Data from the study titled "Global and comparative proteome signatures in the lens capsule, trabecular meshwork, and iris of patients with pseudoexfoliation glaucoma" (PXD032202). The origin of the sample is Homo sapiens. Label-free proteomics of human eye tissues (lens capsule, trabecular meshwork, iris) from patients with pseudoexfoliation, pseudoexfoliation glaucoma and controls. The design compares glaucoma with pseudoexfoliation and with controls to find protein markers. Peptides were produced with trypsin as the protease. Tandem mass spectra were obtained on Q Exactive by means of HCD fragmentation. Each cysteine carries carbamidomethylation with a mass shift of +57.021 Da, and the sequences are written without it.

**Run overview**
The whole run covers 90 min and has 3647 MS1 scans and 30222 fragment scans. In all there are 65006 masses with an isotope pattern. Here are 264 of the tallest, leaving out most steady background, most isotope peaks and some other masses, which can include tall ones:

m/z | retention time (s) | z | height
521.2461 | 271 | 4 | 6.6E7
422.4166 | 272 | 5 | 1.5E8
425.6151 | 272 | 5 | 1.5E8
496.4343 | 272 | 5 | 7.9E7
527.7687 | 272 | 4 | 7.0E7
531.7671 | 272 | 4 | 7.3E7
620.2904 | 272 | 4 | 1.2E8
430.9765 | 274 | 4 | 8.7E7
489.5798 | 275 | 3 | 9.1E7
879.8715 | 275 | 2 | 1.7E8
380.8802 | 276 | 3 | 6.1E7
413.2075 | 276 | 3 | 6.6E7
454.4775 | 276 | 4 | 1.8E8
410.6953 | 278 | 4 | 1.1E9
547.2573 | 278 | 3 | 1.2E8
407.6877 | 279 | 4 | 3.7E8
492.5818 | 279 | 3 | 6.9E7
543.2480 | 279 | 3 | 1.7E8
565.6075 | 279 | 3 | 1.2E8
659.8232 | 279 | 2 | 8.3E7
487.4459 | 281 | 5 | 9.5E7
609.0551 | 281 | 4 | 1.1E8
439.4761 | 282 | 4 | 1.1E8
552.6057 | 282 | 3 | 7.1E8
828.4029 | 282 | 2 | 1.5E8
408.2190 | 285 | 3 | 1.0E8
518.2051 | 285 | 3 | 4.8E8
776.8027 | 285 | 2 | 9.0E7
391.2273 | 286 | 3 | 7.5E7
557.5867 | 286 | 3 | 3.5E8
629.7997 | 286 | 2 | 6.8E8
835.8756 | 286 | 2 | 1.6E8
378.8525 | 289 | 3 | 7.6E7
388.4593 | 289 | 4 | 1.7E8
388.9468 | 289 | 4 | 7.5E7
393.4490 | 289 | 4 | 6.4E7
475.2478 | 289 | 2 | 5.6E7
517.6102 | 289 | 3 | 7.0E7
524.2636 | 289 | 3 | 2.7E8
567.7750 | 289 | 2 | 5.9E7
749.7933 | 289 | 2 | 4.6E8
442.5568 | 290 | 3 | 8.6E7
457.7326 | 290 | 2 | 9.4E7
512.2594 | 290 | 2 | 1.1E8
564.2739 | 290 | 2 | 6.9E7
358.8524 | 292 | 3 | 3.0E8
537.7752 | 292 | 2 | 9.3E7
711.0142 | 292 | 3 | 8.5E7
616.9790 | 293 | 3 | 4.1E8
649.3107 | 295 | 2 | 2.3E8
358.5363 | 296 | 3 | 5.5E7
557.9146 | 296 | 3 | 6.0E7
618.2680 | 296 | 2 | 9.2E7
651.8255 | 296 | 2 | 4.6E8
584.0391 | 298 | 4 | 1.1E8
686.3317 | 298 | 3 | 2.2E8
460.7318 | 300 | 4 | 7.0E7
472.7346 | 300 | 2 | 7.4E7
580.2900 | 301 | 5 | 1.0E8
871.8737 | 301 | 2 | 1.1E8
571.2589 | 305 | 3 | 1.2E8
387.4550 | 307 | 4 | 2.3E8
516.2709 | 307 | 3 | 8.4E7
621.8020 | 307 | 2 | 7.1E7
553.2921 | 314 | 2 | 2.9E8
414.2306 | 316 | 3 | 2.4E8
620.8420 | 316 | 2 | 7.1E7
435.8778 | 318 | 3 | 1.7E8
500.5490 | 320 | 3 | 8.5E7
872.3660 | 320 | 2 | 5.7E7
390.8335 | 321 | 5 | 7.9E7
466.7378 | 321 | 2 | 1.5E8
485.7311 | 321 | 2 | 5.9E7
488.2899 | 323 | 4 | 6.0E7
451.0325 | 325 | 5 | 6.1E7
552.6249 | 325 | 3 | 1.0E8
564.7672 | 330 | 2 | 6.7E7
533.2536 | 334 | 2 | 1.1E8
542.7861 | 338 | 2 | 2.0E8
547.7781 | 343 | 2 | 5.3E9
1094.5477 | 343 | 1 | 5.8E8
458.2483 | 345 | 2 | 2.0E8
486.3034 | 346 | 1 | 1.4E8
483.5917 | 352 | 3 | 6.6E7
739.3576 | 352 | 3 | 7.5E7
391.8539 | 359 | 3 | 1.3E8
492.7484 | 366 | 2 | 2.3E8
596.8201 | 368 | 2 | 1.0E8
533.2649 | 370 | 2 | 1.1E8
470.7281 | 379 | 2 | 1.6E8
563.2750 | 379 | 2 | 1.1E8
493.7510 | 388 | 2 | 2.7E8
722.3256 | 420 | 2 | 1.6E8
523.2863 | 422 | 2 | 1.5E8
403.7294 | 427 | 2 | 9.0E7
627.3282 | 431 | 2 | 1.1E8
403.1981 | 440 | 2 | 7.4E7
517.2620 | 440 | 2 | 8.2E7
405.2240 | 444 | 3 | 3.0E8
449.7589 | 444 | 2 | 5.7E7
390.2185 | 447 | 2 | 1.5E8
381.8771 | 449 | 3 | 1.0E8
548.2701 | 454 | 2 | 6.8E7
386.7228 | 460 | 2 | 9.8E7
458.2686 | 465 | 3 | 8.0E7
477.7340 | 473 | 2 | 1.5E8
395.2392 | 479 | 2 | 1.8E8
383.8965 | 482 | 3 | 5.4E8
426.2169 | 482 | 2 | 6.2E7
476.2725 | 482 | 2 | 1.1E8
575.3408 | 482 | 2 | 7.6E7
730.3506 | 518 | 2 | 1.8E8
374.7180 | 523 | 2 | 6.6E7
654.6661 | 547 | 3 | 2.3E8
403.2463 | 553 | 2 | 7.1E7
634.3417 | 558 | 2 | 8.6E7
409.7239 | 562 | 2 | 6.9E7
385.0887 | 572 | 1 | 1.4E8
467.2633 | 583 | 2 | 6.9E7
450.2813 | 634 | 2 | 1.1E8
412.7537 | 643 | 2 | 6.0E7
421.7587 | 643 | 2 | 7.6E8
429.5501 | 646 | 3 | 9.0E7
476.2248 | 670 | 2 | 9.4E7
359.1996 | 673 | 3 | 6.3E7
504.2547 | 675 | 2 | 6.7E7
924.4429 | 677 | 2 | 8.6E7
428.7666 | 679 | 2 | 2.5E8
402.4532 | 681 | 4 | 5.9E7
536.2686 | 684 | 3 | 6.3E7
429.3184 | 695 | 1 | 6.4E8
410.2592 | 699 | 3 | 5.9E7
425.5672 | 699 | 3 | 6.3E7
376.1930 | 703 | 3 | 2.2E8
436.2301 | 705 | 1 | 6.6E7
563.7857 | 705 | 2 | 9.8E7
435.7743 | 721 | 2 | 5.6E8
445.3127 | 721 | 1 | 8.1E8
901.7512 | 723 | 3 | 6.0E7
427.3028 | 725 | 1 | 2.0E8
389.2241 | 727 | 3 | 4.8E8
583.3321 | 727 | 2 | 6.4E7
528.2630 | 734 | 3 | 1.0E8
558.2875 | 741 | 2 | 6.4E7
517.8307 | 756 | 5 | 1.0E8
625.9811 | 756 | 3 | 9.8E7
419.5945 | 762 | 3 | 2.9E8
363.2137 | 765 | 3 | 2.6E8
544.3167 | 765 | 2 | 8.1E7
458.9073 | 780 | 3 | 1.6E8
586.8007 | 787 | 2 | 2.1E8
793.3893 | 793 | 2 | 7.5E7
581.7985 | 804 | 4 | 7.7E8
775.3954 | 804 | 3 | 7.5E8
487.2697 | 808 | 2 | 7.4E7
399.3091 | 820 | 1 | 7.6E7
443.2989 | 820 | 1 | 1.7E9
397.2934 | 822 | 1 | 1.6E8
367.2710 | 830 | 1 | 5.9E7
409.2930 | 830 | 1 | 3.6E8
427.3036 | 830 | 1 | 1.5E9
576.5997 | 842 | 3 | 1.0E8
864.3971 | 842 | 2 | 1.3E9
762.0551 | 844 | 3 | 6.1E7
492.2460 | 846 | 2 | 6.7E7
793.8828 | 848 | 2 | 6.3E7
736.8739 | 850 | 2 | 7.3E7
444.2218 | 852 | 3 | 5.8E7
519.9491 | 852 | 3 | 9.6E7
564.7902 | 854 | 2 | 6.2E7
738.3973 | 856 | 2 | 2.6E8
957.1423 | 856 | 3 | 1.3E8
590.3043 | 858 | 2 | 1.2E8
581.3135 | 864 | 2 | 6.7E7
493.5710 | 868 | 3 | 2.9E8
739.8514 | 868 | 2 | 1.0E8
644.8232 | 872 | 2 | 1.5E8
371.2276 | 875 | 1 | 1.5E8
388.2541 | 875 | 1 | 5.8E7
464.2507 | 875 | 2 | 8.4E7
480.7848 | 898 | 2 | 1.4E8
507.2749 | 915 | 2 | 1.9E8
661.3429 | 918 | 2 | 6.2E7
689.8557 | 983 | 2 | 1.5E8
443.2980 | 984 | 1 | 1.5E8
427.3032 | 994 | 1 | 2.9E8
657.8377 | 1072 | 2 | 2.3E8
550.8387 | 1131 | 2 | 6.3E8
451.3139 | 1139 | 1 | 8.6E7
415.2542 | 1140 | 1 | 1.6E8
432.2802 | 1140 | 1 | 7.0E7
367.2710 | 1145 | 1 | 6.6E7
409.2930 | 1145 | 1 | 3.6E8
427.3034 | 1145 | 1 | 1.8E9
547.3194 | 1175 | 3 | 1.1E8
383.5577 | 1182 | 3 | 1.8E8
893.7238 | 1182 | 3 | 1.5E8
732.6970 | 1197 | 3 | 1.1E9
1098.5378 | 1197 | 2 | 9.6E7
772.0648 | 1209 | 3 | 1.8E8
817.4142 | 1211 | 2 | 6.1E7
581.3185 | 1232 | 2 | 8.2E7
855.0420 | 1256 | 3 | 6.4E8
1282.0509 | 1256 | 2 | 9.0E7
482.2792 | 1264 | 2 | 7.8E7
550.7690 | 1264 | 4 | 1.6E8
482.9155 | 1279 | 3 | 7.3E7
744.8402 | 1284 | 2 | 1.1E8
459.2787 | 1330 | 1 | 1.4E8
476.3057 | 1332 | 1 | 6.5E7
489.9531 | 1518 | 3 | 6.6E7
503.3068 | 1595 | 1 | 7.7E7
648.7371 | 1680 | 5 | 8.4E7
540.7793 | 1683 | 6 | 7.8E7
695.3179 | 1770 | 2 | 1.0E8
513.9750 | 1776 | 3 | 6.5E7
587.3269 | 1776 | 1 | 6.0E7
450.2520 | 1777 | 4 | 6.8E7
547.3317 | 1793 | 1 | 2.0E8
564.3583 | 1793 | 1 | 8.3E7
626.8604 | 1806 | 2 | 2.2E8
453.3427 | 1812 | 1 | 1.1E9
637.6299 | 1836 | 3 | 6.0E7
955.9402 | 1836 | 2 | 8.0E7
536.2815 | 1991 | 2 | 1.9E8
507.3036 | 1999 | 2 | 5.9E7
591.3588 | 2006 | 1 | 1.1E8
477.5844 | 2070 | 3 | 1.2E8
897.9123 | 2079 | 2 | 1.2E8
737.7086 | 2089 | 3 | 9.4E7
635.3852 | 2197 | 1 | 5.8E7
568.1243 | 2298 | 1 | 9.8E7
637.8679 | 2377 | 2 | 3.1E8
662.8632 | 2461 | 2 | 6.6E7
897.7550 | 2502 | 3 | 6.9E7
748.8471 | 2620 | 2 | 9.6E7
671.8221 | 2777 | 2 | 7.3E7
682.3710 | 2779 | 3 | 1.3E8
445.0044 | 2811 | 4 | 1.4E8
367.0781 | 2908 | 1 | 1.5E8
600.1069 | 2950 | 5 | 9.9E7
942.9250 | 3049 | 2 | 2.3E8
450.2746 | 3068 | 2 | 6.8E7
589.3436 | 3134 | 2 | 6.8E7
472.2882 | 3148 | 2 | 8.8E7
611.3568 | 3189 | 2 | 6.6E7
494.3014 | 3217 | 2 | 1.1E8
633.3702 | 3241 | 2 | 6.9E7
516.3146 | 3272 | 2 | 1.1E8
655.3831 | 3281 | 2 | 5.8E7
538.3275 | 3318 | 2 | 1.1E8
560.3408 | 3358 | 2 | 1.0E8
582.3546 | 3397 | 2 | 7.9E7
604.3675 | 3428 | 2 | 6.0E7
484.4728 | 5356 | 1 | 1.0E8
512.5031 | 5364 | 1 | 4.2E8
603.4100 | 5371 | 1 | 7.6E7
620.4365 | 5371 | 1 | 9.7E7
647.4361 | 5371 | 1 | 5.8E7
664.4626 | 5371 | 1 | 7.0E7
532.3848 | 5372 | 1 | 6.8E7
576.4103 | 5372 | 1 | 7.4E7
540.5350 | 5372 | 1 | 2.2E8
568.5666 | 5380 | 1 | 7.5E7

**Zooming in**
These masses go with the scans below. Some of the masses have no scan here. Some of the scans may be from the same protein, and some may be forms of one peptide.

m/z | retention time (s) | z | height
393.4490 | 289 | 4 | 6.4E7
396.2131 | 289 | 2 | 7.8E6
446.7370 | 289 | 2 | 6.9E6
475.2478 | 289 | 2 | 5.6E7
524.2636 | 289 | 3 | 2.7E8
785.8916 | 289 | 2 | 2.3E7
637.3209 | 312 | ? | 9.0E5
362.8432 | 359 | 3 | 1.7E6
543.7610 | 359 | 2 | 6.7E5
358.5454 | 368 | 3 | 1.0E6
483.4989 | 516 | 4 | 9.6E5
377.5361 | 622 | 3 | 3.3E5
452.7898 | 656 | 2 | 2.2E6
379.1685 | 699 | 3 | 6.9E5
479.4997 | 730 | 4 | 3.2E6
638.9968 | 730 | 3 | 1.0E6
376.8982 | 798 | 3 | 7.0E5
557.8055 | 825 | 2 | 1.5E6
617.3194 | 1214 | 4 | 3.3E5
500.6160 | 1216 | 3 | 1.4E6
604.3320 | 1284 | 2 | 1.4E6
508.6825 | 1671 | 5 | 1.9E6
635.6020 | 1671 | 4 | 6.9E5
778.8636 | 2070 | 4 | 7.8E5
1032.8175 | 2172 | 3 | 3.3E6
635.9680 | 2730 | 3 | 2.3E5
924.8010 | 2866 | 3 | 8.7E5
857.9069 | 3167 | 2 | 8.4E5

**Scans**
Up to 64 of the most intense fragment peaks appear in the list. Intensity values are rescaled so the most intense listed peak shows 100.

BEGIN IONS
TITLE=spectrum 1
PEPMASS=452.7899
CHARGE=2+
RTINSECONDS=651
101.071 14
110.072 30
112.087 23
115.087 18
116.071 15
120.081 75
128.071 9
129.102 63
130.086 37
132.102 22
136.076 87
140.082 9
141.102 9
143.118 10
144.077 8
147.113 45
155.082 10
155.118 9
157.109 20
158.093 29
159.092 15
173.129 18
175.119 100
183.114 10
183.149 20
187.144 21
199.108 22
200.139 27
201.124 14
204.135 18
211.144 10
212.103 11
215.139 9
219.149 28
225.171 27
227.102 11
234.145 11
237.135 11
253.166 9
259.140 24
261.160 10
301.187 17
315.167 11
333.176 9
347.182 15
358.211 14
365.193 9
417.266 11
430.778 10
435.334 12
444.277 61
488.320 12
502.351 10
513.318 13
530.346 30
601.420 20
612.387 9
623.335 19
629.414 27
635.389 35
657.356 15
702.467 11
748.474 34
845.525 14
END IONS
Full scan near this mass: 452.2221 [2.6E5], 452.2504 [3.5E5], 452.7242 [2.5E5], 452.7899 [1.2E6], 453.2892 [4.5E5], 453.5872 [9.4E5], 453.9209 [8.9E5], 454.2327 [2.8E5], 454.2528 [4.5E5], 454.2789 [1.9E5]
Peptide call: RLFLVTR
Match probability: 99%
Ions assigned: 175.119: y1; 488.320: y4; 635.389: y5; 748.474: y6; 417.266: b3; 530.346: b4; 629.414: b5; 157.109: y1-H2O; 158.093: y1-NH3; 259.140: y2-NH3; 358.211: y3-NH3; 253.166: b2-NH3; 513.318: b4-NH3; 612.387: b5-NH3; 502.351: a4; 601.420: a5; 444.277: precursor-NH3^2; 112.087: immonium R-NH3; 120.081: immonium F

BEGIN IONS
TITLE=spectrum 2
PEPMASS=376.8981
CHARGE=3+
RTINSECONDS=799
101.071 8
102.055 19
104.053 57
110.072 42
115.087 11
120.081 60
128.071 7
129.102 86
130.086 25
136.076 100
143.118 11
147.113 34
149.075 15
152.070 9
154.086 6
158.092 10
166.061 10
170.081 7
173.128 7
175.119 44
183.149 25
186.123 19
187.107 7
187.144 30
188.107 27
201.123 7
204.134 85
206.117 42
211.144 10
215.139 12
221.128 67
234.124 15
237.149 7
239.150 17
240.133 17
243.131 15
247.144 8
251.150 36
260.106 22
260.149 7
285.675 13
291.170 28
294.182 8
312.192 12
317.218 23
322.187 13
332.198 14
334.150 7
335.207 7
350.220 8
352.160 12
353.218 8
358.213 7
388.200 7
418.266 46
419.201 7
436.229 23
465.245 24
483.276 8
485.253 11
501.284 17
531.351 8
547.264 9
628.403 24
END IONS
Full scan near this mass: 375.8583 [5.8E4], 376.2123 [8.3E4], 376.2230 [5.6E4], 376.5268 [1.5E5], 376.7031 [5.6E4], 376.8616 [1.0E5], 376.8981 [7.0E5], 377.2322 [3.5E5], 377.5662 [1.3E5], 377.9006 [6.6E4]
Peptide call: MQKIPITLGK
Match probability: 99%
Ions assigned: 147.113: y1; 204.134: y2; 317.218: y3; 418.266: y4; 531.351: y5; 628.403: y6; 260.106: b2; 388.200: b3; 501.284: b4; 129.102: y1-H2O; 130.086: y1-NH3; 186.123: y2-H2O; 187.107: y2-NH3; 201.123: y4-NH3^2; 483.276: b4-H2O; 294.182: internal PIT-H2O; 312.192: internal PIT; 101.071: immonium Q; 104.053: immonium M

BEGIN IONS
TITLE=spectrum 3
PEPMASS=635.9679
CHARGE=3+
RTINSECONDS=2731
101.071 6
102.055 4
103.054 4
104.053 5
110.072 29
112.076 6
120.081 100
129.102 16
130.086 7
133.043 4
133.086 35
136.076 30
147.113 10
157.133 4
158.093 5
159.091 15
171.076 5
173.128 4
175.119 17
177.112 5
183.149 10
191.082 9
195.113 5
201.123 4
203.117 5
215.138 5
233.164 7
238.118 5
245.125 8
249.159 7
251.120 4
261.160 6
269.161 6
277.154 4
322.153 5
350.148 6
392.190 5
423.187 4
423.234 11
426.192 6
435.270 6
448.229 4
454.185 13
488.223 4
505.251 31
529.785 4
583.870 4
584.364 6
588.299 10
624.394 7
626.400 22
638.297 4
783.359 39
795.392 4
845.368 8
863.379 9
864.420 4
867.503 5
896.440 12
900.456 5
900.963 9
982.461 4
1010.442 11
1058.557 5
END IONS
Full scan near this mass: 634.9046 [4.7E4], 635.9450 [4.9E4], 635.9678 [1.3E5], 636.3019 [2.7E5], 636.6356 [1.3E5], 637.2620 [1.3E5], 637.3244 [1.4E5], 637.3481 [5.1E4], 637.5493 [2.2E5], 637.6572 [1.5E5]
Peptide call: CGVHPGPGTFLFMGWSR
Match probability: 99%
Ions assigned: 175.119: y1; 448.229: y3; 505.251: y4; 783.359: y6; 896.440: y7; 795.392: y14^2; 454.185: b4; 863.379: b9; 1010.442: b10; 158.093: y1-NH3; 245.125: y2-NH3; 488.223: y4-NH3; 864.420: y16-H2O^2; 845.368: b9-H2O; 423.187: b9-H2O^2; 133.043: a1; 426.192: a4; 982.461: a10; 233.164: internal FL-CO; 261.160: internal FL; 104.053: immonium M; 110.072: immonium H; 120.081: immonium F; 159.091: immonium W

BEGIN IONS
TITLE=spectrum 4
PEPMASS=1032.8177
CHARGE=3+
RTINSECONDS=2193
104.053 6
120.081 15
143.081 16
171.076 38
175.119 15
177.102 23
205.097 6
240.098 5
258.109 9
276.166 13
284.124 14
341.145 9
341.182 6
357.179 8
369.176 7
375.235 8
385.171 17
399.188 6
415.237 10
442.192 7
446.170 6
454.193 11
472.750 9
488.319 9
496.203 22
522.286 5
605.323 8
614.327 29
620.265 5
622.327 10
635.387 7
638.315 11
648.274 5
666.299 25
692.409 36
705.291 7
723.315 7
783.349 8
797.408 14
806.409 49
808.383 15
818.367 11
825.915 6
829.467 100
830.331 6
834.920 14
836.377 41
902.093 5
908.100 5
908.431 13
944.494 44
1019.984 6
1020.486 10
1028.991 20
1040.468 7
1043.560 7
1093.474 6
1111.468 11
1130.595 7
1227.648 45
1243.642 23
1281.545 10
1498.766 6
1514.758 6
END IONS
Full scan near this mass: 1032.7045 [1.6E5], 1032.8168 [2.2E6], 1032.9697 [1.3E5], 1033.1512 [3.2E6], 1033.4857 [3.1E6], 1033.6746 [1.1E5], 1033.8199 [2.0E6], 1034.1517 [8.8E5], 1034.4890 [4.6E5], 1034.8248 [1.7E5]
Peptide call: GFP[Oxidation]GP[Oxidation]P[Oxidation]GPDGLP[Oxidation]GSMGP[Oxidation]P[Oxidation]GTPSVDHGFLVTR
Match probability: 35%
Lower-ranked matches: GFP[Oxidation]GP[Oxidation]P[Oxidation]GPDGLPGSM[Oxidation]GP[Oxidation]P[Oxidation]GTPSVDHGFLVTR (prob. 15%); GFP[Oxidation]GPP[Oxidation]GP[Oxidation]DGLPGSM[Oxidation]GP[Oxidation]P[Oxidation]GTPSVDHGFLVTR (prob. 15%)
The doubt is over which residue is modified.
Ions assigned, taking the likeliest candidate: 175.119: y1; 276.166: y2; 375.235: y3; 488.319: y4; 635.387: y5; 692.409: y6; 829.467: y7; 415.237: y7^2; 944.494: y8; 472.750: y8^2; 1043.560: y9; 522.286: y9^2; 1130.595: y10; 1227.648: y11; 614.327: y11^2; 1498.766: y14; 806.409: y15^2; 834.920: y16^2; 1028.991: y20^2; 205.097: b2; 1040.468: b11; 605.323: y11-H2O^2; 797.408: y15-H2O^2; 825.915: y16-H2O^2; 1019.984: y20-H2O^2; 1020.486: y20-NH3^2; 177.102: a2; 143.081: internal P[Oxidation]G-CO; 171.076: internal P[Oxidation]G; 240.098: internal P[Oxidation]GS-H2O; 258.109: internal P[Oxidation]GS; 284.124: internal P[Oxidation]GP[Oxidation]; 341.145: internal GP[Oxidation]P[Oxidation]G; 341.182: internal GLP[Oxidation]G; 369.176: internal P[Oxidation]GTP; 385.171: internal P[Oxidation]P[Oxidation]GT; 399.188: internal DGLP[Oxidation]; 446.170: internal P[Oxidation]GSMG; 454.193: internal P[Oxidation]GP[Oxidation]P[Oxidation]G; 496.203: internal P[Oxidation]P[Oxidation]GPD; 104.053: immonium M; 120.081: immonium F

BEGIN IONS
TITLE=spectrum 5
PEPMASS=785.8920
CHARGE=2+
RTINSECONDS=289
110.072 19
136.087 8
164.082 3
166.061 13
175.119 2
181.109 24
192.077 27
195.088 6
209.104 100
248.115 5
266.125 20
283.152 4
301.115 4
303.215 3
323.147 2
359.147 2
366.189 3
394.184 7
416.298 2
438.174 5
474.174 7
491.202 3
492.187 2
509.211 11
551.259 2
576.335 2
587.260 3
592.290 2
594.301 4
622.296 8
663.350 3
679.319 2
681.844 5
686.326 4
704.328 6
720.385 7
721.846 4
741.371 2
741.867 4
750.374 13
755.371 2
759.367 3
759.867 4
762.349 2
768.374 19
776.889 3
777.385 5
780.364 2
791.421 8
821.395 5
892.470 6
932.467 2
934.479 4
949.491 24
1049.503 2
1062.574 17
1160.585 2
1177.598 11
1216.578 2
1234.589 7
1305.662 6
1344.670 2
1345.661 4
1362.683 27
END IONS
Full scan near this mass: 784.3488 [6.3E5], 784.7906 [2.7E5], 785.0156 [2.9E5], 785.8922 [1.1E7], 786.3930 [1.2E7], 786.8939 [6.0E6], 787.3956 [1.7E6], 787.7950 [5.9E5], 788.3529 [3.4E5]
Peptide call: AHGQDLGTAGSCLRK
Match probability: 99%
Ions assigned: 303.215: y2; 416.298: y3; 576.335: y4; 720.385: y6; 791.421: y7; 892.470: y8; 949.491: y9; 1062.574: y10; 1177.598: y11; 1305.662: y12; 1362.683: y13; 681.844: y13^2; 750.374: y14^2; 209.104: b2; 266.125: b3; 394.184: b4; 509.211: b5; 622.296: b6; 679.319: b7; 780.364: b8; 932.467: y9-NH3; 1160.585: y11-NH3; 1344.670: y13-H2O; 1345.661: y13-NH3; 741.371: y14-H2O^2; 741.867: y14-NH3^2; 248.115: b3-H2O; 491.202: b5-H2O; 492.187: b5-NH3; 762.349: b8-H2O; 704.328: b14-NH3^2; 181.109: a2; 366.189: a4; 594.301: a6; 776.889: precursor-H2O^2; 777.385: precursor-NH3^2; 195.088: internal HG; 301.115: internal GQD; 323.147: internal HGQ; 438.174: internal HGQD; 110.072: immonium H

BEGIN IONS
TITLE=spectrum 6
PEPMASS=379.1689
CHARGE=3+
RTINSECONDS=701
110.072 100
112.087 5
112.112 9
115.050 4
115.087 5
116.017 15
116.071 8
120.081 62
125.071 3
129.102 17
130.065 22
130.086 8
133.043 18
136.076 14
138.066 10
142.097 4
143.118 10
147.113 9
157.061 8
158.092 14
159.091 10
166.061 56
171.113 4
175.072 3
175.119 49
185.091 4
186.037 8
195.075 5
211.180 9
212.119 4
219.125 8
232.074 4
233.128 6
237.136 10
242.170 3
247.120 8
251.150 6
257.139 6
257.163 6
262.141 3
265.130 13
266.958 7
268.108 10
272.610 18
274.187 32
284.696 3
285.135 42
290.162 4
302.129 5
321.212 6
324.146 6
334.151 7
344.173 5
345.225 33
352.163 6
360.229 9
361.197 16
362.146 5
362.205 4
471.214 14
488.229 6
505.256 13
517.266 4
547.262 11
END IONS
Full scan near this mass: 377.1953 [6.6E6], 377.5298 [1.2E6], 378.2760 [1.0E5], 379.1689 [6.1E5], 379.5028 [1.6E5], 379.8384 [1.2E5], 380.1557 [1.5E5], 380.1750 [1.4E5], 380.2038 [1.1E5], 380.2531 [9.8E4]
Peptide call: FHWCCAVR
Match probability: 99%
Ions assigned: 175.119: y1; 274.187: y2; 345.225: y3; 505.256: y4; 285.135: b2; 471.214: b3; 158.092: y1-NH3; 257.163: y2-NH3; 488.229: y4-NH3; 257.139: a2; 143.118: internal AV-CO; 171.113: internal AV; 232.074: internal CA; 324.146: internal HW; 110.072: immonium H; 112.087: immonium R-NH3; 120.081: immonium F; 133.043: immonium C(cam); 159.091: immonium W

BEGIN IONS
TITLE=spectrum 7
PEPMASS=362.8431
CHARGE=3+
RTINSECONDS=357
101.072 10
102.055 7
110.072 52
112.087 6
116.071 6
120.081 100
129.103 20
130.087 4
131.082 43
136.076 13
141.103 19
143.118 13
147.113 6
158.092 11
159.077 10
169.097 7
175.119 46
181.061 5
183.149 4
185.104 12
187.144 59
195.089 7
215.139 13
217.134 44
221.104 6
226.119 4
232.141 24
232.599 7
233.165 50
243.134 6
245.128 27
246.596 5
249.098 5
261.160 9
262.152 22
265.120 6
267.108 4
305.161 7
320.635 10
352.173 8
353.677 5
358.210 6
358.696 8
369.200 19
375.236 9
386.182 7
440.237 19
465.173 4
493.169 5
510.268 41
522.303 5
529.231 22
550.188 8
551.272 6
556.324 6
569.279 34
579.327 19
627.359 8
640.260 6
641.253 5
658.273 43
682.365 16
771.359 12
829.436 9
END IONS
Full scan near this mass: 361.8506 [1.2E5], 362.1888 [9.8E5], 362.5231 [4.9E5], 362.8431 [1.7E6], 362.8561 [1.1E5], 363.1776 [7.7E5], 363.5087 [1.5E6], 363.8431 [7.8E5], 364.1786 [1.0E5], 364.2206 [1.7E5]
Peptide call: APFIECHGR
Match probability: 99%
Ions assigned: 175.119: y1; 232.141: y2; 369.200: y3; 185.104: y3^2; 529.231: y4; 265.120: y4^2; 658.273: y5; 771.359: y6; 386.182: y6^2; 169.097: b2; 158.092: y1-NH3; 352.173: y3-NH3; 640.260: y5-H2O; 641.253: y5-NH3; 320.635: y5-H2O^2; 141.103: a2; 358.210: internal PFI; 102.055: immonium E; 110.072: immonium H; 112.087: immonium R-NH3; 120.081: immonium F

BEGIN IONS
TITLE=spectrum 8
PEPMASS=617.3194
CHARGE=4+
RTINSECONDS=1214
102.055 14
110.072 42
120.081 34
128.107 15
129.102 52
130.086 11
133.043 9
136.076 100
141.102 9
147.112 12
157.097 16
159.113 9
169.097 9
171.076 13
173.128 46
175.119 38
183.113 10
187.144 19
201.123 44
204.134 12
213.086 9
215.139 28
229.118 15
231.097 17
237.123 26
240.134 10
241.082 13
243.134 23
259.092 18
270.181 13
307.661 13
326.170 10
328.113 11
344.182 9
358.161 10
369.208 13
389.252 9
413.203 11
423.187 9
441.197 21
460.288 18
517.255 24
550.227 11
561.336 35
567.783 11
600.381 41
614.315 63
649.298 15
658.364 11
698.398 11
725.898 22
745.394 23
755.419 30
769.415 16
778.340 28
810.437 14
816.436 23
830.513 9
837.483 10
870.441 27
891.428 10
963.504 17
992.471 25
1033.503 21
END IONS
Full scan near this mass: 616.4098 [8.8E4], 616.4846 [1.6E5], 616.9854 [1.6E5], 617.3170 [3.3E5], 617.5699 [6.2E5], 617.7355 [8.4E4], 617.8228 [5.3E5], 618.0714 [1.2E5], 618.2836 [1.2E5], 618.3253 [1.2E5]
Peptide call: EESLVEELSPASEKKPVPPSEGK
Match probability: 90%
Ions assigned: 147.112: y1; 204.134: y2; 517.255: y5; 614.315: y6; 307.661: y6^2; 810.437: y8; 725.898: y14^2; 769.415: y15^2; 259.092: b2; 129.102: y1-H2O; 130.086: y1-NH3; 241.082: b2-H2O; 328.113: b3-H2O; 441.197: b4-H2O; 102.055: a1; 231.097: a2; 358.161: internal VEE

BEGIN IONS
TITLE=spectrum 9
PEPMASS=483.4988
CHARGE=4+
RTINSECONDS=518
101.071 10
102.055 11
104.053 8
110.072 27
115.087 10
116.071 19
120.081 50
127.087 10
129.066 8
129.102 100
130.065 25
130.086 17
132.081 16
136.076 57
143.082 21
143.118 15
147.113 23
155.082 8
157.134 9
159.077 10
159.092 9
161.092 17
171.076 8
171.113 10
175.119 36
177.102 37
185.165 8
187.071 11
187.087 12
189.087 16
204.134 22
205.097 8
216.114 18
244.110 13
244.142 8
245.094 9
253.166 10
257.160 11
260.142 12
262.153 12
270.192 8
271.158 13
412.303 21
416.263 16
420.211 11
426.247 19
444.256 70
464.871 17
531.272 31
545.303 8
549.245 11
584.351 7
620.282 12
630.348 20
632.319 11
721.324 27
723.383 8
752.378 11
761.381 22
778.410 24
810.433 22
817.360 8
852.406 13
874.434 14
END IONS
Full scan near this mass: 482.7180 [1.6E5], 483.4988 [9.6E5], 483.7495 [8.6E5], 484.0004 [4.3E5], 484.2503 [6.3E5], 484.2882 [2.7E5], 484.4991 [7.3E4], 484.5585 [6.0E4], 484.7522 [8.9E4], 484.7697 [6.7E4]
Peptide call: SRLSPAGEMKPM[Oxidation]PLSEGK
Match probability: 80%
Lower-ranked matches: SRLSPAGEM[Oxidation]KPMPLSEGK (prob. 10%)
The doubt is over which residue is modified.
Ions assigned, taking the likeliest candidate: 147.113: y1; 204.134: y2; 420.211: y4; 630.348: y6; 874.434: y8; 244.142: b2; 444.256: b4; 271.158: b5^2; 129.102: y1-H2O; 130.086: y1-NH3; 810.433: y8-CH4SO; 426.247: b4-H2O; 262.153: b5-H2O^2; 416.263: a4; 102.055: immonium E; 104.053: immonium M

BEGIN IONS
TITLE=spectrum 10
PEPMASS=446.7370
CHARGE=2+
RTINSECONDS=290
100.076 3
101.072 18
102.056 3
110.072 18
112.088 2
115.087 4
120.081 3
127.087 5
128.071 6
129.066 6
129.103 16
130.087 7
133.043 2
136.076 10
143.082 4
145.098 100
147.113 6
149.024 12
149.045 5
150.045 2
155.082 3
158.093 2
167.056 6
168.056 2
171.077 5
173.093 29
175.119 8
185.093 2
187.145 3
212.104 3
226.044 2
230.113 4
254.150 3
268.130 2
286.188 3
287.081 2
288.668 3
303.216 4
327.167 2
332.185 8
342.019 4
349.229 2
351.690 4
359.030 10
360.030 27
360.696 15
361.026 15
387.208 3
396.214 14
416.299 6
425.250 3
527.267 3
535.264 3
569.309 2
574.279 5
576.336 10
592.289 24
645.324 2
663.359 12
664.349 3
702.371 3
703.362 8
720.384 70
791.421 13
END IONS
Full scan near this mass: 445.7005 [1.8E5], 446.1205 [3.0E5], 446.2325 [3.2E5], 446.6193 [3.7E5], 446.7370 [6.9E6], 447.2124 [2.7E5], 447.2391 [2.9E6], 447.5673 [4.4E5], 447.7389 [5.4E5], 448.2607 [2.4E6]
Against scan 5, the neutral mass is about 678.31 Da lighter. The two peak together, so the shorter may have broken off the longer in the ion source. Recurring here: scan 5's y2, y3, y4, y6 and y7.
Peptide call: TAGSCLRK
Match probability: 99%
Ions assigned: 147.113: y1; 303.216: y2; 416.299: y3; 576.336: y4; 288.668: y4^2; 663.359: y5; 332.185: y5^2; 720.384: y6; 360.696: y6^2; 791.421: y7; 396.214: y7^2; 173.093: b2; 230.113: b3; 129.103: y1-H2O; 130.087: y1-NH3; 286.188: y2-NH3; 702.371: y6-H2O; 703.362: y6-NH3; 351.690: y6-H2O^2; 387.208: y7-H2O^2; 155.082: b2-H2O; 212.104: b3-H2O; 145.098: a2; 101.072: internal AG-CO; 129.066: internal AG; 112.088: immonium R-NH3; 133.043: immonium C(cam)

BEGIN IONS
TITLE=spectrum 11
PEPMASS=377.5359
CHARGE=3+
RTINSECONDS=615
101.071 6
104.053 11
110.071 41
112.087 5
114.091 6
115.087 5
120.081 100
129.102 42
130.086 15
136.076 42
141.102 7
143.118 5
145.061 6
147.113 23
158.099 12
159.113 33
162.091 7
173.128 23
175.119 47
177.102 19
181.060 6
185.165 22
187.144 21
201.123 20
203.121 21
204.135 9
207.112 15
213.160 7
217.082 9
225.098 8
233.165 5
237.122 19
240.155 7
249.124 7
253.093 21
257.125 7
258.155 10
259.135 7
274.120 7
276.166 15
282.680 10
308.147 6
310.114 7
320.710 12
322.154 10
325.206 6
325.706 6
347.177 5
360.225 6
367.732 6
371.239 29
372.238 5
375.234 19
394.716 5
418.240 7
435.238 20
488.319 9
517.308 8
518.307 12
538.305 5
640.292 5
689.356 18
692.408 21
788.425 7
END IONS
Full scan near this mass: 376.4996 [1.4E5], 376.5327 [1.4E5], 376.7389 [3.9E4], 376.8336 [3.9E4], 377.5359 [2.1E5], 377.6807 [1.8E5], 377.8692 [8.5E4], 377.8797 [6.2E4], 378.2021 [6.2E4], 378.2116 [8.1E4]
Peptide call: SVDHGFLVTR
Match probability: 99%
Ions assigned: 175.119: y1; 276.166: y2; 375.234: y3; 488.319: y4; 692.408: y6; 258.155: y2-H2O; 159.113: a2; 310.114: internal DHG; 360.225: internal FLV; 110.071: immonium H; 112.087: immonium R-NH3; 120.081: immonium F

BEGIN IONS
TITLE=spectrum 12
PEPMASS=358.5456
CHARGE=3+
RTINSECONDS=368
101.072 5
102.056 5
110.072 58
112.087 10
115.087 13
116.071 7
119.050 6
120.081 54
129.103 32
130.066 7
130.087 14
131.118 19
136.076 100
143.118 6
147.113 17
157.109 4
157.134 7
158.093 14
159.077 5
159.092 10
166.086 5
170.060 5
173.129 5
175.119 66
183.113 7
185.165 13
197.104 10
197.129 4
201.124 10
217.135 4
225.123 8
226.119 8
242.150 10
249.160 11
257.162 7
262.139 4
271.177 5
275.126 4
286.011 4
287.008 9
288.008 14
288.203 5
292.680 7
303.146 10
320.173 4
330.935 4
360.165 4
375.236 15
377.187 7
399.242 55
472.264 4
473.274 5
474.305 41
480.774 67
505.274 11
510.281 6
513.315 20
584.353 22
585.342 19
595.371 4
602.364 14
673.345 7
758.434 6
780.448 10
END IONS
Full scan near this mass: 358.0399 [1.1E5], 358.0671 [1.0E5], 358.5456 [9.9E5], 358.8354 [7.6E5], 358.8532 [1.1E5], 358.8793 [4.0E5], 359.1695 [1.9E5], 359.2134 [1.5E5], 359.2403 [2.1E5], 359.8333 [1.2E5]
Peptide call: LYGRAPQLR
Match probability: 99%
Ions assigned: 175.119: y1; 288.203: y2; 513.315: y4; 257.162: y4^2; 584.353: y5; 292.680: y5^2; 399.242: y7^2; 480.774: y8^2; 157.109: y1-H2O; 158.093: y1-NH3; 271.177: y2-NH3; 780.448: y7-NH3; 472.264: b4-H2O; 249.160: a2; 226.119: internal PQ; 242.150: internal QL; 101.072: immonium Q; 112.087: immonium R-NH3; 136.076: immonium Y

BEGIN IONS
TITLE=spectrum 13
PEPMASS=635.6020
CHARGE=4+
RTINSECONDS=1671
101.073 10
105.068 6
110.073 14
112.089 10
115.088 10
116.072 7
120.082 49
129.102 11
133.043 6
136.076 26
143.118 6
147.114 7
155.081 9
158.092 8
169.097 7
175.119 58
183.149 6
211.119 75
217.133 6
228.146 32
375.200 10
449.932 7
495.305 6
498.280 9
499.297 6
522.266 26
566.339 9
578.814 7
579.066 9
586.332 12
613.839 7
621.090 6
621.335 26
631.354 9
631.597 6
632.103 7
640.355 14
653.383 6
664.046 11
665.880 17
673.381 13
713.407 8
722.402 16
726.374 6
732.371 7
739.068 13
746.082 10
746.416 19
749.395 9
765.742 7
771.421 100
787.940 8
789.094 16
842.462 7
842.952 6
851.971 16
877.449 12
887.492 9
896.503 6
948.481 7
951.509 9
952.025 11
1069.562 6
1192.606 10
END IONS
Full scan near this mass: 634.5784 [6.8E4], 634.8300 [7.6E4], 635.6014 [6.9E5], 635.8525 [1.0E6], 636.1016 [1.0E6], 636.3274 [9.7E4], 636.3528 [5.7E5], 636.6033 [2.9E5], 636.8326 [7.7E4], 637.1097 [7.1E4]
Peptide call: ARPGIACLRPVRPFAGAQVFAER
Match probability: 99%
Ions assigned: 175.119: y1; 375.200: y3; 522.266: y4; 621.335: y5; 749.395: y6; 877.449: y8; 948.481: y9; 1192.606: y11; 739.068: y20^3; 771.421: y21^3; 578.814: y21^4; 228.146: b2; 495.305: b5; 566.339: b6; 726.374: b7; 498.280: b9^2; 449.932: b12^3; 640.355: b18^3; 673.381: b19^3; 722.402: b20^3; 746.082: b21^3; 789.094: b22^3; 158.092: y1-NH3; 732.371: y6-NH3; 842.462: y15-NH3^2; 211.119: b2-NH3; 665.880: b12-NH3^2; 787.940: b14-NH3^2; 851.971: b16-NH3^2; 887.492: b17-NH3^2; 951.509: b18-NH3^2; 155.081: internal PG; 120.082: immonium F; 133.043: immonium C(cam); 579.066: y21^4 13C; 746.416: b21^3 13C

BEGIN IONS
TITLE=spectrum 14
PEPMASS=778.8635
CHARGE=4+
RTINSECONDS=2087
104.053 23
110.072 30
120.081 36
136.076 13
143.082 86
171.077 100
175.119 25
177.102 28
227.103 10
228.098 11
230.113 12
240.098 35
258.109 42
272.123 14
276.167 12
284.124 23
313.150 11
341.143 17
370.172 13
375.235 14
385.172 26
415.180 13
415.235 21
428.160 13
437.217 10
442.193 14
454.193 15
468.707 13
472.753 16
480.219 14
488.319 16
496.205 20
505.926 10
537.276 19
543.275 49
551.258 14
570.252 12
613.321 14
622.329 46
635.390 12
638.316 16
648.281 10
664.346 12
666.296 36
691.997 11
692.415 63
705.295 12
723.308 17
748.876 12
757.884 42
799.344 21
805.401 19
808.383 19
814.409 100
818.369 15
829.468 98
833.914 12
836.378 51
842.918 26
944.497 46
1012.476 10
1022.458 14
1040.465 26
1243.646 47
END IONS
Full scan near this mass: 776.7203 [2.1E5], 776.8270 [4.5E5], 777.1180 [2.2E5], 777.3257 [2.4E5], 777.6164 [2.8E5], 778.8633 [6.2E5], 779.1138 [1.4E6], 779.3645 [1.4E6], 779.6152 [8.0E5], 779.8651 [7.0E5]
Peptide call: GFP[Oxidation]GPP[Oxidation]GP[Oxidation]DGLP[Oxidation]GSMGP[Oxidation]P[Oxidation]GTP[Oxidation]SVDHGFLVTR
Match probability: 15%
Lower-ranked matches: GFP[Oxidation]GP[Oxidation]P[Oxidation]GPDGLP[Oxidation]GSMGP[Oxidation]P[Oxidation]GTP[Oxidation]SVDHGFLVTR (prob. 15%)
The doubt is over which residue is modified.
Ions assigned, taking the likeliest candidate: 175.119: y1; 276.167: y2; 375.235: y3; 488.319: y4; 635.390: y5; 692.415: y6; 829.468: y7; 415.235: y7^2; 944.497: y8; 472.753: y8^2; 1243.646: y11; 622.329: y11^2; 757.884: y14^2; 814.409: y15^2; 543.275: y15^3; 842.918: y16^2; 1040.465: b11; 613.321: y11-H2O^2; 748.876: y14-H2O^2; 805.401: y15-H2O^2; 833.914: y16-H2O^2; 1022.458: b11-H2O; 177.102: a2; 1012.476: a11; 143.082: internal P[Oxidation]G-CO; 171.077: internal P[Oxidation]G; 227.103: internal P[Oxidation]P[Oxidation]; 240.098: internal P[Oxidation]GS-H2O; 258.109: internal P[Oxidation]GS; 272.123: internal P[Oxidation]GT; 284.124: internal P[Oxidation]GP[Oxidation]; 341.143: internal GP[Oxidation]P[Oxidation]G; 385.172: internal P[Oxidation]P[Oxidation]GT; 415.180: internal P[Oxidation]SVD; 496.205: internal PP[Oxidation]GP[Oxidation]D; 104.053: immonium M; 110.072: immonium H; 120.081: immonium F

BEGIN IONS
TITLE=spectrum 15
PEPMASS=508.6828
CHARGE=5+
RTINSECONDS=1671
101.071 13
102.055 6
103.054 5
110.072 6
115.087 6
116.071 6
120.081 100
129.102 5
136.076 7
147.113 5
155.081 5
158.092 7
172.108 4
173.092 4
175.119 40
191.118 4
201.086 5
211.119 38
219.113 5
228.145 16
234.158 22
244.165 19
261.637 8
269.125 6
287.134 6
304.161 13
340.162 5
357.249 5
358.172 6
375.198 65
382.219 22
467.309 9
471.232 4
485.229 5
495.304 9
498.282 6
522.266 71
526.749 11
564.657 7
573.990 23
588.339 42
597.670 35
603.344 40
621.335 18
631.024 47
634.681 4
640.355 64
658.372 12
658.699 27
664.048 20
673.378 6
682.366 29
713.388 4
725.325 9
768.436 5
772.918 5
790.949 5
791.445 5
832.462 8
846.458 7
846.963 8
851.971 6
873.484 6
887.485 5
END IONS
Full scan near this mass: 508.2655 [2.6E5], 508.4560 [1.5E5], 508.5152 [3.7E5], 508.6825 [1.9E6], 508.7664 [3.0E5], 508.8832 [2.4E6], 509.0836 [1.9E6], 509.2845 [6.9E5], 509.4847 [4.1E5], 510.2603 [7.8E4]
The same neutral mass as scan 13, in a different charge state and at about the same time. Recurring here: that scan's b5, b9^2, b18^3, b19^3, y1, y3, y4 and y5.
Peptide call: ARPGIACLRPVRPFAGAQVFAER
Match probability: 99%
Ions assigned: 175.119: y1; 304.161: y2; 375.198: y3; 522.266: y4; 261.637: y4^2; 621.335: y5; 772.918: y14^2; 682.366: y18^3; 228.145: b2; 382.219: b4; 495.304: b5; 498.282: b9^2; 573.990: b16^3; 597.670: b17^3; 640.355: b18^3; 673.378: b19^3; 158.092: y1-NH3; 287.134: y2-NH3; 358.172: y3-NH3; 211.119: b2-NH3; 851.971: b16-NH3^2; 887.485: b17-NH3^2; 467.309: a5; 155.081: internal PG; 173.092: internal AE-CO; 191.118: internal FA-CO; 201.086: internal AE; 219.113: internal FA; 101.071: immonium Q; 102.055: immonium E; 120.081: immonium F

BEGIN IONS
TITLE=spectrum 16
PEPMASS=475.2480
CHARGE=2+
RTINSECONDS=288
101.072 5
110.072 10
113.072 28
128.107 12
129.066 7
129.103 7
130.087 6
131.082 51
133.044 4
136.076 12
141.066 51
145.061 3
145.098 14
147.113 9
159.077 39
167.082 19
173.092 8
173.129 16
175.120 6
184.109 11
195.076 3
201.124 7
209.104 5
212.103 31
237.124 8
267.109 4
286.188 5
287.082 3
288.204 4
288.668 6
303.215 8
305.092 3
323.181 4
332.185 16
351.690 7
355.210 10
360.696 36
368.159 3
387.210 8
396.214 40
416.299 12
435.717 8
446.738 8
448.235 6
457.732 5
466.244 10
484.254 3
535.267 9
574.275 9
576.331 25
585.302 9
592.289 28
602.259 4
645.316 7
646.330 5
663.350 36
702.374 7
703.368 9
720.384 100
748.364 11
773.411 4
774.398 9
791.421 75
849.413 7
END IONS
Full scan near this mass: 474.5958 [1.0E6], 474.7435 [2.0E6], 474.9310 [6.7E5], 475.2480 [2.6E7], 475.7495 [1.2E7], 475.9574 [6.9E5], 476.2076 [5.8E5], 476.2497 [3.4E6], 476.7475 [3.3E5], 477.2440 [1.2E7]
Relative to scan 10, the neutral mass is about 57.02 Da heavier. The two peak together, so the shorter may have broken off the longer in the ion source. Shared peaks include scan 10's y3, y4, y4^2, y5^2, y6, y6^2, y7 and y7^2.
Peptide call: GTAGSCLRK
Match probability: 99%
Ions assigned: 147.113: y1; 303.215: y2; 416.299: y3; 576.331: y4; 288.668: y4^2; 332.185: y5^2; 720.384: y6; 360.696: y6^2; 791.421: y7; 396.214: y7^2; 446.738: y8^2; 159.077: b2; 129.103: y1-H2O; 130.087: y1-NH3; 286.188: y2-NH3; 646.330: y5-NH3; 323.181: y5-H2O^2; 702.374: y6-H2O; 351.690: y6-H2O^2; 773.411: y7-H2O; 774.398: y7-NH3; 387.210: y7-H2O^2; 141.066: b2-H2O; 212.103: b3-H2O; 131.082: a2; 466.244: precursor-H2O^2; 101.072: internal AG-CO; 129.066: internal AG; 145.061: internal GS; 145.098: internal TA-CO; 173.092: internal TA; 287.082: internal GSC-H2O; 305.092: internal GSC; 133.044: immonium C(cam)

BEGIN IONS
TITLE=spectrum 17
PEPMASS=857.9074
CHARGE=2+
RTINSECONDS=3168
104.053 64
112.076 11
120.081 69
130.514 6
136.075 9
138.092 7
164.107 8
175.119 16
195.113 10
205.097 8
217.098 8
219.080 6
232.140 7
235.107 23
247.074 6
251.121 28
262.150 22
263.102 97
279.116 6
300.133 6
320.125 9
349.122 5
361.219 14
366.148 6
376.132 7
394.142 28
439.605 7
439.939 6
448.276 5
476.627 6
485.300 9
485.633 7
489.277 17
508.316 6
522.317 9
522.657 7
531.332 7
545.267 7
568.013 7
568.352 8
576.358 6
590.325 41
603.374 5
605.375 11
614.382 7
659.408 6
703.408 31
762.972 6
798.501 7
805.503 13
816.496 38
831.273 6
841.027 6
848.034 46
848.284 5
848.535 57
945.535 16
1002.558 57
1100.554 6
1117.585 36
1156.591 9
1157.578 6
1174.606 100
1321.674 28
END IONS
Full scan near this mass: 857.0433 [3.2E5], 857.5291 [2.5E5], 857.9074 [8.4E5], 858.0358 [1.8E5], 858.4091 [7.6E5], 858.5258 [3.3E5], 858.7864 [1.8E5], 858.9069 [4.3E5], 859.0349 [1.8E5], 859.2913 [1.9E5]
Peptide call: FDMFGDGELLTQVSR
Match probability: 99%
Ions assigned: 175.119: y1; 262.150: y2; 361.219: y3; 489.277: y4; 590.325: y5; 703.408: y6; 816.496: y7; 945.535: y8; 1002.558: y9; 1117.585: y10; 1174.606: y11; 1321.674: y12; 263.102: b2; 394.142: b3; 1100.554: y10-NH3; 1156.591: y11-H2O; 1157.578: y11-NH3; 376.132: b3-H2O; 235.107: a2; 366.148: a3; 205.097: internal FG; 219.080: internal DM-CO; 247.074: internal DM; 251.121: internal MF-CO; 279.116: internal MF; 320.125: internal FGD; 104.053: immonium M; 120.081: immonium F

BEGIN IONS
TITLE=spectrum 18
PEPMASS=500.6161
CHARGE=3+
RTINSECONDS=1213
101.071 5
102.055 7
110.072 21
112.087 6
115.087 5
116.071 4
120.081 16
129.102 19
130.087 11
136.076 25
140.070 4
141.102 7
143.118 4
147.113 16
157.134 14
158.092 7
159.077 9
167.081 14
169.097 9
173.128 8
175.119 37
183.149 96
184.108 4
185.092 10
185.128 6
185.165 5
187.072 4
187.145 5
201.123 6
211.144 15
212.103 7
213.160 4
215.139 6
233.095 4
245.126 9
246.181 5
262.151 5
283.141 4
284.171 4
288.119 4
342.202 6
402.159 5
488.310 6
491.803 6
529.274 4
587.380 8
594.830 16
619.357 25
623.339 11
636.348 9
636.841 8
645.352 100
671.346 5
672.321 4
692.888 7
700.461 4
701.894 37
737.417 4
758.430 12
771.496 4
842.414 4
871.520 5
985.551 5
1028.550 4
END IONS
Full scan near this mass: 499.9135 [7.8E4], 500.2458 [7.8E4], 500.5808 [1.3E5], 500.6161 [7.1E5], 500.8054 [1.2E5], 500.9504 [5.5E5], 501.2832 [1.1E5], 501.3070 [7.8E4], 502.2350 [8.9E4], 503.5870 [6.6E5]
Peptide call: PITGENIRPFISR
Match probability: 99%
Ions assigned: 175.119: y1; 262.151: y2; 619.357: y5; 594.830: y10^2; 645.352: y11^2; 701.894: y12^2; 211.144: b2; 158.092: y1-NH3; 245.126: y2-NH3; 758.430: y6-NH3; 871.520: y7-NH3; 985.551: y8-NH3; 636.348: y11-H2O^2; 636.841: y11-NH3^2; 692.888: y12-H2O^2; 183.149: a2; 159.077: internal TG; 173.128: internal IS-CO; 187.072: internal GE; 187.145: internal IT-CO; 201.123: internal IS; 215.139: internal IT; 288.119: internal TGE; 402.159: internal TGEN; 102.055: immonium E; 112.087: immonium R-NH3; 120.081: immonium F

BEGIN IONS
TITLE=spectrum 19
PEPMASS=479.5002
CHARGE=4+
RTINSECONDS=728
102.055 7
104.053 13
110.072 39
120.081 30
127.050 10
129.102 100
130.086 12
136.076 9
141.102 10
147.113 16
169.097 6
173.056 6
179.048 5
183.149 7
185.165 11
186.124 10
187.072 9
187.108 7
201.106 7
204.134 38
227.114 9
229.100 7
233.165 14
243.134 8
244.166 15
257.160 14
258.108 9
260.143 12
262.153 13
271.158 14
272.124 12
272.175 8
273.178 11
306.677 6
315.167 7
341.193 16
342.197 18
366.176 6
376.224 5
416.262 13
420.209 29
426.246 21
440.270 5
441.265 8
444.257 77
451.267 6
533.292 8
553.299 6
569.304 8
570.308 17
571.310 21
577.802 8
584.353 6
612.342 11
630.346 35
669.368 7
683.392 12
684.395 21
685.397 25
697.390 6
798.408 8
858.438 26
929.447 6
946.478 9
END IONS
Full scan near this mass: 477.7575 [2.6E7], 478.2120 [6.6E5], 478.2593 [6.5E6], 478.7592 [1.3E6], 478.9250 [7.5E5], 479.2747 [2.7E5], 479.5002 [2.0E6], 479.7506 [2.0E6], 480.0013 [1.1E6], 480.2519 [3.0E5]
Peptide call: SRLSPAGEMKPMPLSEGK
Match probability: 99%
Ions assigned: 147.113: y1; 204.134: y2; 420.209: y4; 533.292: y5; 630.346: y6; 858.438: y8; 444.257: b4; 271.158: b5^2; 612.342: b6; 306.677: b6^2; 669.368: b7; 798.408: b8; 929.447: b9; 577.802: b11^2; 129.102: y1-H2O; 130.086: y1-NH3; 186.124: y2-H2O; 187.108: y2-NH3; 315.167: y3-H2O; 227.114: b2-NH3; 426.246: b4-H2O; 262.153: b5-H2O^2; 416.262: a4; 584.353: a6; 258.108: internal AGE; 102.055: immonium E; 104.053: immonium M

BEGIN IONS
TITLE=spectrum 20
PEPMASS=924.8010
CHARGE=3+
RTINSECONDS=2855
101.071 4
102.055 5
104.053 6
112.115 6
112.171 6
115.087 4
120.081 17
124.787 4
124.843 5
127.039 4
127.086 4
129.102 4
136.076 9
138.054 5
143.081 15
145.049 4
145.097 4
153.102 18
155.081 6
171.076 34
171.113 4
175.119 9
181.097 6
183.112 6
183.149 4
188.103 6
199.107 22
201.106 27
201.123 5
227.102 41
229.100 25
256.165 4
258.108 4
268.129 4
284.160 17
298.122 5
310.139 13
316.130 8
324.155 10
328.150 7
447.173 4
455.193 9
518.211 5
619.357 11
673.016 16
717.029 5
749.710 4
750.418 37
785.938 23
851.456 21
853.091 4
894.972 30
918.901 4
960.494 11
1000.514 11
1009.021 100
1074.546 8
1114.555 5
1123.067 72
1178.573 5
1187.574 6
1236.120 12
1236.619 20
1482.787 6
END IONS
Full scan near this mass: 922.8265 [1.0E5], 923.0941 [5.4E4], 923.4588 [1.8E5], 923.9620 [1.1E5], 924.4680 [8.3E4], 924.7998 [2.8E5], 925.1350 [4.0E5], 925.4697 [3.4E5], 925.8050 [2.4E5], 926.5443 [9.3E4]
Peptide call: LSTPEPMPMSMAPITGENIRPFISR
Match probability: 99%
Ions assigned: 175.119: y1; 619.357: y5; 750.418: y13^2; 785.938: y14^2; 851.456: y15^2; 894.972: y16^2; 960.494: y17^2; 1009.021: y18^2; 1074.546: y19^2; 1123.067: y20^2; 1236.120: y22^2; 201.123: b2; 1000.514: y18-NH3^2; 1114.555: y20-NH3^2; 1178.573: y21-H2O^2; 183.112: b2-H2O; 284.160: b3-H2O; 171.113: internal TP-CO; 181.097: internal TP-H2O; 199.107: internal TP; 201.106: internal PM-CO; 227.102: internal PE; 229.100: internal PM; 298.122: internal PMS-H2O; 310.139: internal TPE-H2O; 316.130: internal PMS; 324.155: internal PEP; 328.150: internal TPE; 447.173: internal MPMS; 455.193: internal PEPM; 518.211: internal PMSMA; 102.055: immonium E; 104.053: immonium M; 120.081: immonium F; 1236.619: y22^2 13C

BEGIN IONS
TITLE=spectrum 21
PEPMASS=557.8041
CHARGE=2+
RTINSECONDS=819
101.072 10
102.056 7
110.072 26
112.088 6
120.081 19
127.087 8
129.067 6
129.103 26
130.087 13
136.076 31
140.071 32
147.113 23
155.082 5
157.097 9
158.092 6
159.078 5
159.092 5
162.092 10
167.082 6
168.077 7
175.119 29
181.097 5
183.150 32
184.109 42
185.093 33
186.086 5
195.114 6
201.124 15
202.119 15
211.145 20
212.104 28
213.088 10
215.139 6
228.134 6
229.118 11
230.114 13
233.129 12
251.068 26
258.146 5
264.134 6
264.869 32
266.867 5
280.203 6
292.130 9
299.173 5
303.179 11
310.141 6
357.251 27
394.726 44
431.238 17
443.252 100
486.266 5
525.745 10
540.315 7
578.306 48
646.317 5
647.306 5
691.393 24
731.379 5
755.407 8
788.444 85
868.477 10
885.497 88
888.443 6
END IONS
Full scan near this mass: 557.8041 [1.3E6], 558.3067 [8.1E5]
Peptide call: QTPPLFQAGR
Match probability: 99%
Ions assigned: 175.119: y1; 303.179: y3; 431.238: y4; 578.306: y5; 691.393: y6; 788.444: y7; 394.726: y7^2; 885.497: y8; 443.252: y8^2; 230.114: b2; 158.092: y1-NH3; 868.477: y8-NH3; 212.104: b2-H2O; 213.088: b2-NH3; 310.141: b3-NH3; 101.072: a1; 202.119: a2; 299.173: a3; 129.067: internal AG; 183.150: internal PL-CO; 195.114: internal PP; 211.145: internal PL; 112.088: immonium R-NH3; 120.081: immonium F

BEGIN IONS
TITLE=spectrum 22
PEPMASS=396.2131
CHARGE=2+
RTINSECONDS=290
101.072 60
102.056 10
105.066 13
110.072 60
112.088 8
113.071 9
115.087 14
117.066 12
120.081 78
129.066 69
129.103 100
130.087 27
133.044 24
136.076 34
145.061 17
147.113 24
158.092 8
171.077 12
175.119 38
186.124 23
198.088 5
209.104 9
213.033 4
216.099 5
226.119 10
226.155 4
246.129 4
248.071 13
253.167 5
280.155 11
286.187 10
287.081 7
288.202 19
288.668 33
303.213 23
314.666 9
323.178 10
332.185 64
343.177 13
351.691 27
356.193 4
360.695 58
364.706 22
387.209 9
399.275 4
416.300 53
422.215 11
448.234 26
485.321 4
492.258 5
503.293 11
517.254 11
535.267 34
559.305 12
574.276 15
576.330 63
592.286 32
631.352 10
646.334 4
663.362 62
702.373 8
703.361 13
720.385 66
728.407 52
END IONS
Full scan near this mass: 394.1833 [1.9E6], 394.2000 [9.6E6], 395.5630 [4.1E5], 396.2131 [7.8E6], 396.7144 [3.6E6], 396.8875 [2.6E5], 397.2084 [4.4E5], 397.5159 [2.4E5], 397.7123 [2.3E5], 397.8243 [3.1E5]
Against scan 10, the neutral mass is about 101.05 Da lighter. The two peak together, so the shorter may have broken off the longer in the ion source. The peaks in common include that scan's y2, y3, y4, y4^2, y5, y5^2, y6 and y6^2. Shifted by that mass: scan 10's b3 to 129.066 (b2 here).
Peptide call: AGSCLRK
Match probability: 99%
Ions assigned: 147.113: y1; 303.213: y2; 416.300: y3; 576.330: y4; 288.668: y4^2; 663.362: y5; 332.185: y5^2; 720.385: y6; 360.695: y6^2; 129.066: b2; 216.099: b3; 129.103: y1-H2O; 130.087: y1-NH3; 286.187: y2-NH3; 399.275: y3-NH3; 559.305: y4-NH3; 280.155: y4-NH3^2; 646.334: y5-NH3; 323.178: y5-H2O^2; 702.373: y6-H2O; 703.361: y6-NH3; 351.691: y6-H2O^2; 198.088: b3-H2O; 101.072: a2; 387.209: precursor-H2O^2; 117.066: internal GS-CO; 145.061: internal GS; 248.071: internal SC; 517.254: internal SCLR; 112.088: immonium R-NH3; 133.044: immonium C(cam)

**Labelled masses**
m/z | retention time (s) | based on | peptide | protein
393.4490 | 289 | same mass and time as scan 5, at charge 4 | AHGQDLGTAGSCLRK | COL4A1
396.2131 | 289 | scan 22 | AGSCLRK | COL4A1
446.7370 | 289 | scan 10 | TAGSCLRK | COL4A1
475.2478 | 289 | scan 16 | GTAGSCLRK | COL4A1
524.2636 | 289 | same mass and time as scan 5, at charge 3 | AHGQDLGTAGSCLRK | COL4A1
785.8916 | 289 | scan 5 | AHGQDLGTAGSCLRK | COL4A1
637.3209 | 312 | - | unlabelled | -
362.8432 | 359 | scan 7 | APFIECHGR | COL4A1 (or a close relative)
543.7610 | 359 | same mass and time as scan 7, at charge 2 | APFIECHGR | COL4A1 (or a close relative)
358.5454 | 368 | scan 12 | LYGRAPQLR | AMBP
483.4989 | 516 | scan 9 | SRLSPAGEMKPM[Oxidation]PLSEGK (site uncertain) | BCL2L13
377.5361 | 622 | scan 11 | SVDHGFLVTR | COL4A1
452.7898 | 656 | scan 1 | RLFLVTR | LIPC
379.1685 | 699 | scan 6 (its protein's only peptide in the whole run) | FHWCCAVR | WNT2 (or a close relative) (rests on one peptide)
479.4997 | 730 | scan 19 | SRLSPAGEMKPMPLSEGK | BCL2L13
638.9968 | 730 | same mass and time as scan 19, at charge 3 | SRLSPAGEMKPMPLSEGK | BCL2L13
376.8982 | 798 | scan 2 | MQKIPITLGK | LIPC
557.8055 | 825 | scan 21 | QTPPLFQAGR | METRN
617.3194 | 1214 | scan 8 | EESLVEELSPASEKKPVPPSEGK | BCL2L13
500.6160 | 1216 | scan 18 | PITGENIRPFISR | COL4A1
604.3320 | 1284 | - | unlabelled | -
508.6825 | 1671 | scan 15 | ARPGIACLRPVRPFAGAQVFAER | METRN
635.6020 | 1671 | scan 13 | ARPGIACLRPVRPFAGAQVFAER | METRN
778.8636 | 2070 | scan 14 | GFP[Oxidation]GPP[Oxidation]GP[Oxidation]DGLP[Oxidation]GSMGP[Oxidation]P[Oxidation]GTP[Oxidation]SVDHGFLVTR (only a guess) | COL4A1, if the peptide is right
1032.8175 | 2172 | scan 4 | GFP[Oxidation]GP[Oxidation]P[Oxidation]GPDGLP[Oxidation]GSMGP[Oxidation]P[Oxidation]GTPSVDHGFLVTR (only a guess) | COL4A1, if the peptide is right
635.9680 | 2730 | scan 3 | CGVHPGPGTFLFMGWSR | METRN
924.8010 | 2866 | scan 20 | LSTPEPMPMSMAPITGENIRPFISR | COL4A1
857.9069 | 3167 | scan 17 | FDMFGDGELLTQVSR | RBP3

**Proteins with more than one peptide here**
- Scans 1 and 2: 2 peptides of Hepatic triacylglycerol lipase (LIPC, P11150). These scans cover residues 338-344 and 383-392 of its 499 residues.
- Scans 3, 13, 15 and 21: 3 peptides of Meteorin (METRN, Q9UJH8). These scans cover residues 76-98, 218-227 and 242-258 of its 293 residues.
- Scans 5, 7, 10, 11, 16, 18, 20 and 22: 8 peptides of Collagen alpha-1(IV) chain (COL4A1, P02462). These scans cover residues 1441-1450, 1482-1496, 1523-1547 and 1611-1619 of its 1669 residues. 1 of the peptides could also come from a close relative. Scans 4 and 14 may belong here too.
- Scans 8, 9 and 19: 2 peptides of Bcl-2-like protein 13 (BCL2L13, Q9BXK5). These scans cover residues 418-458 of its 485 residues.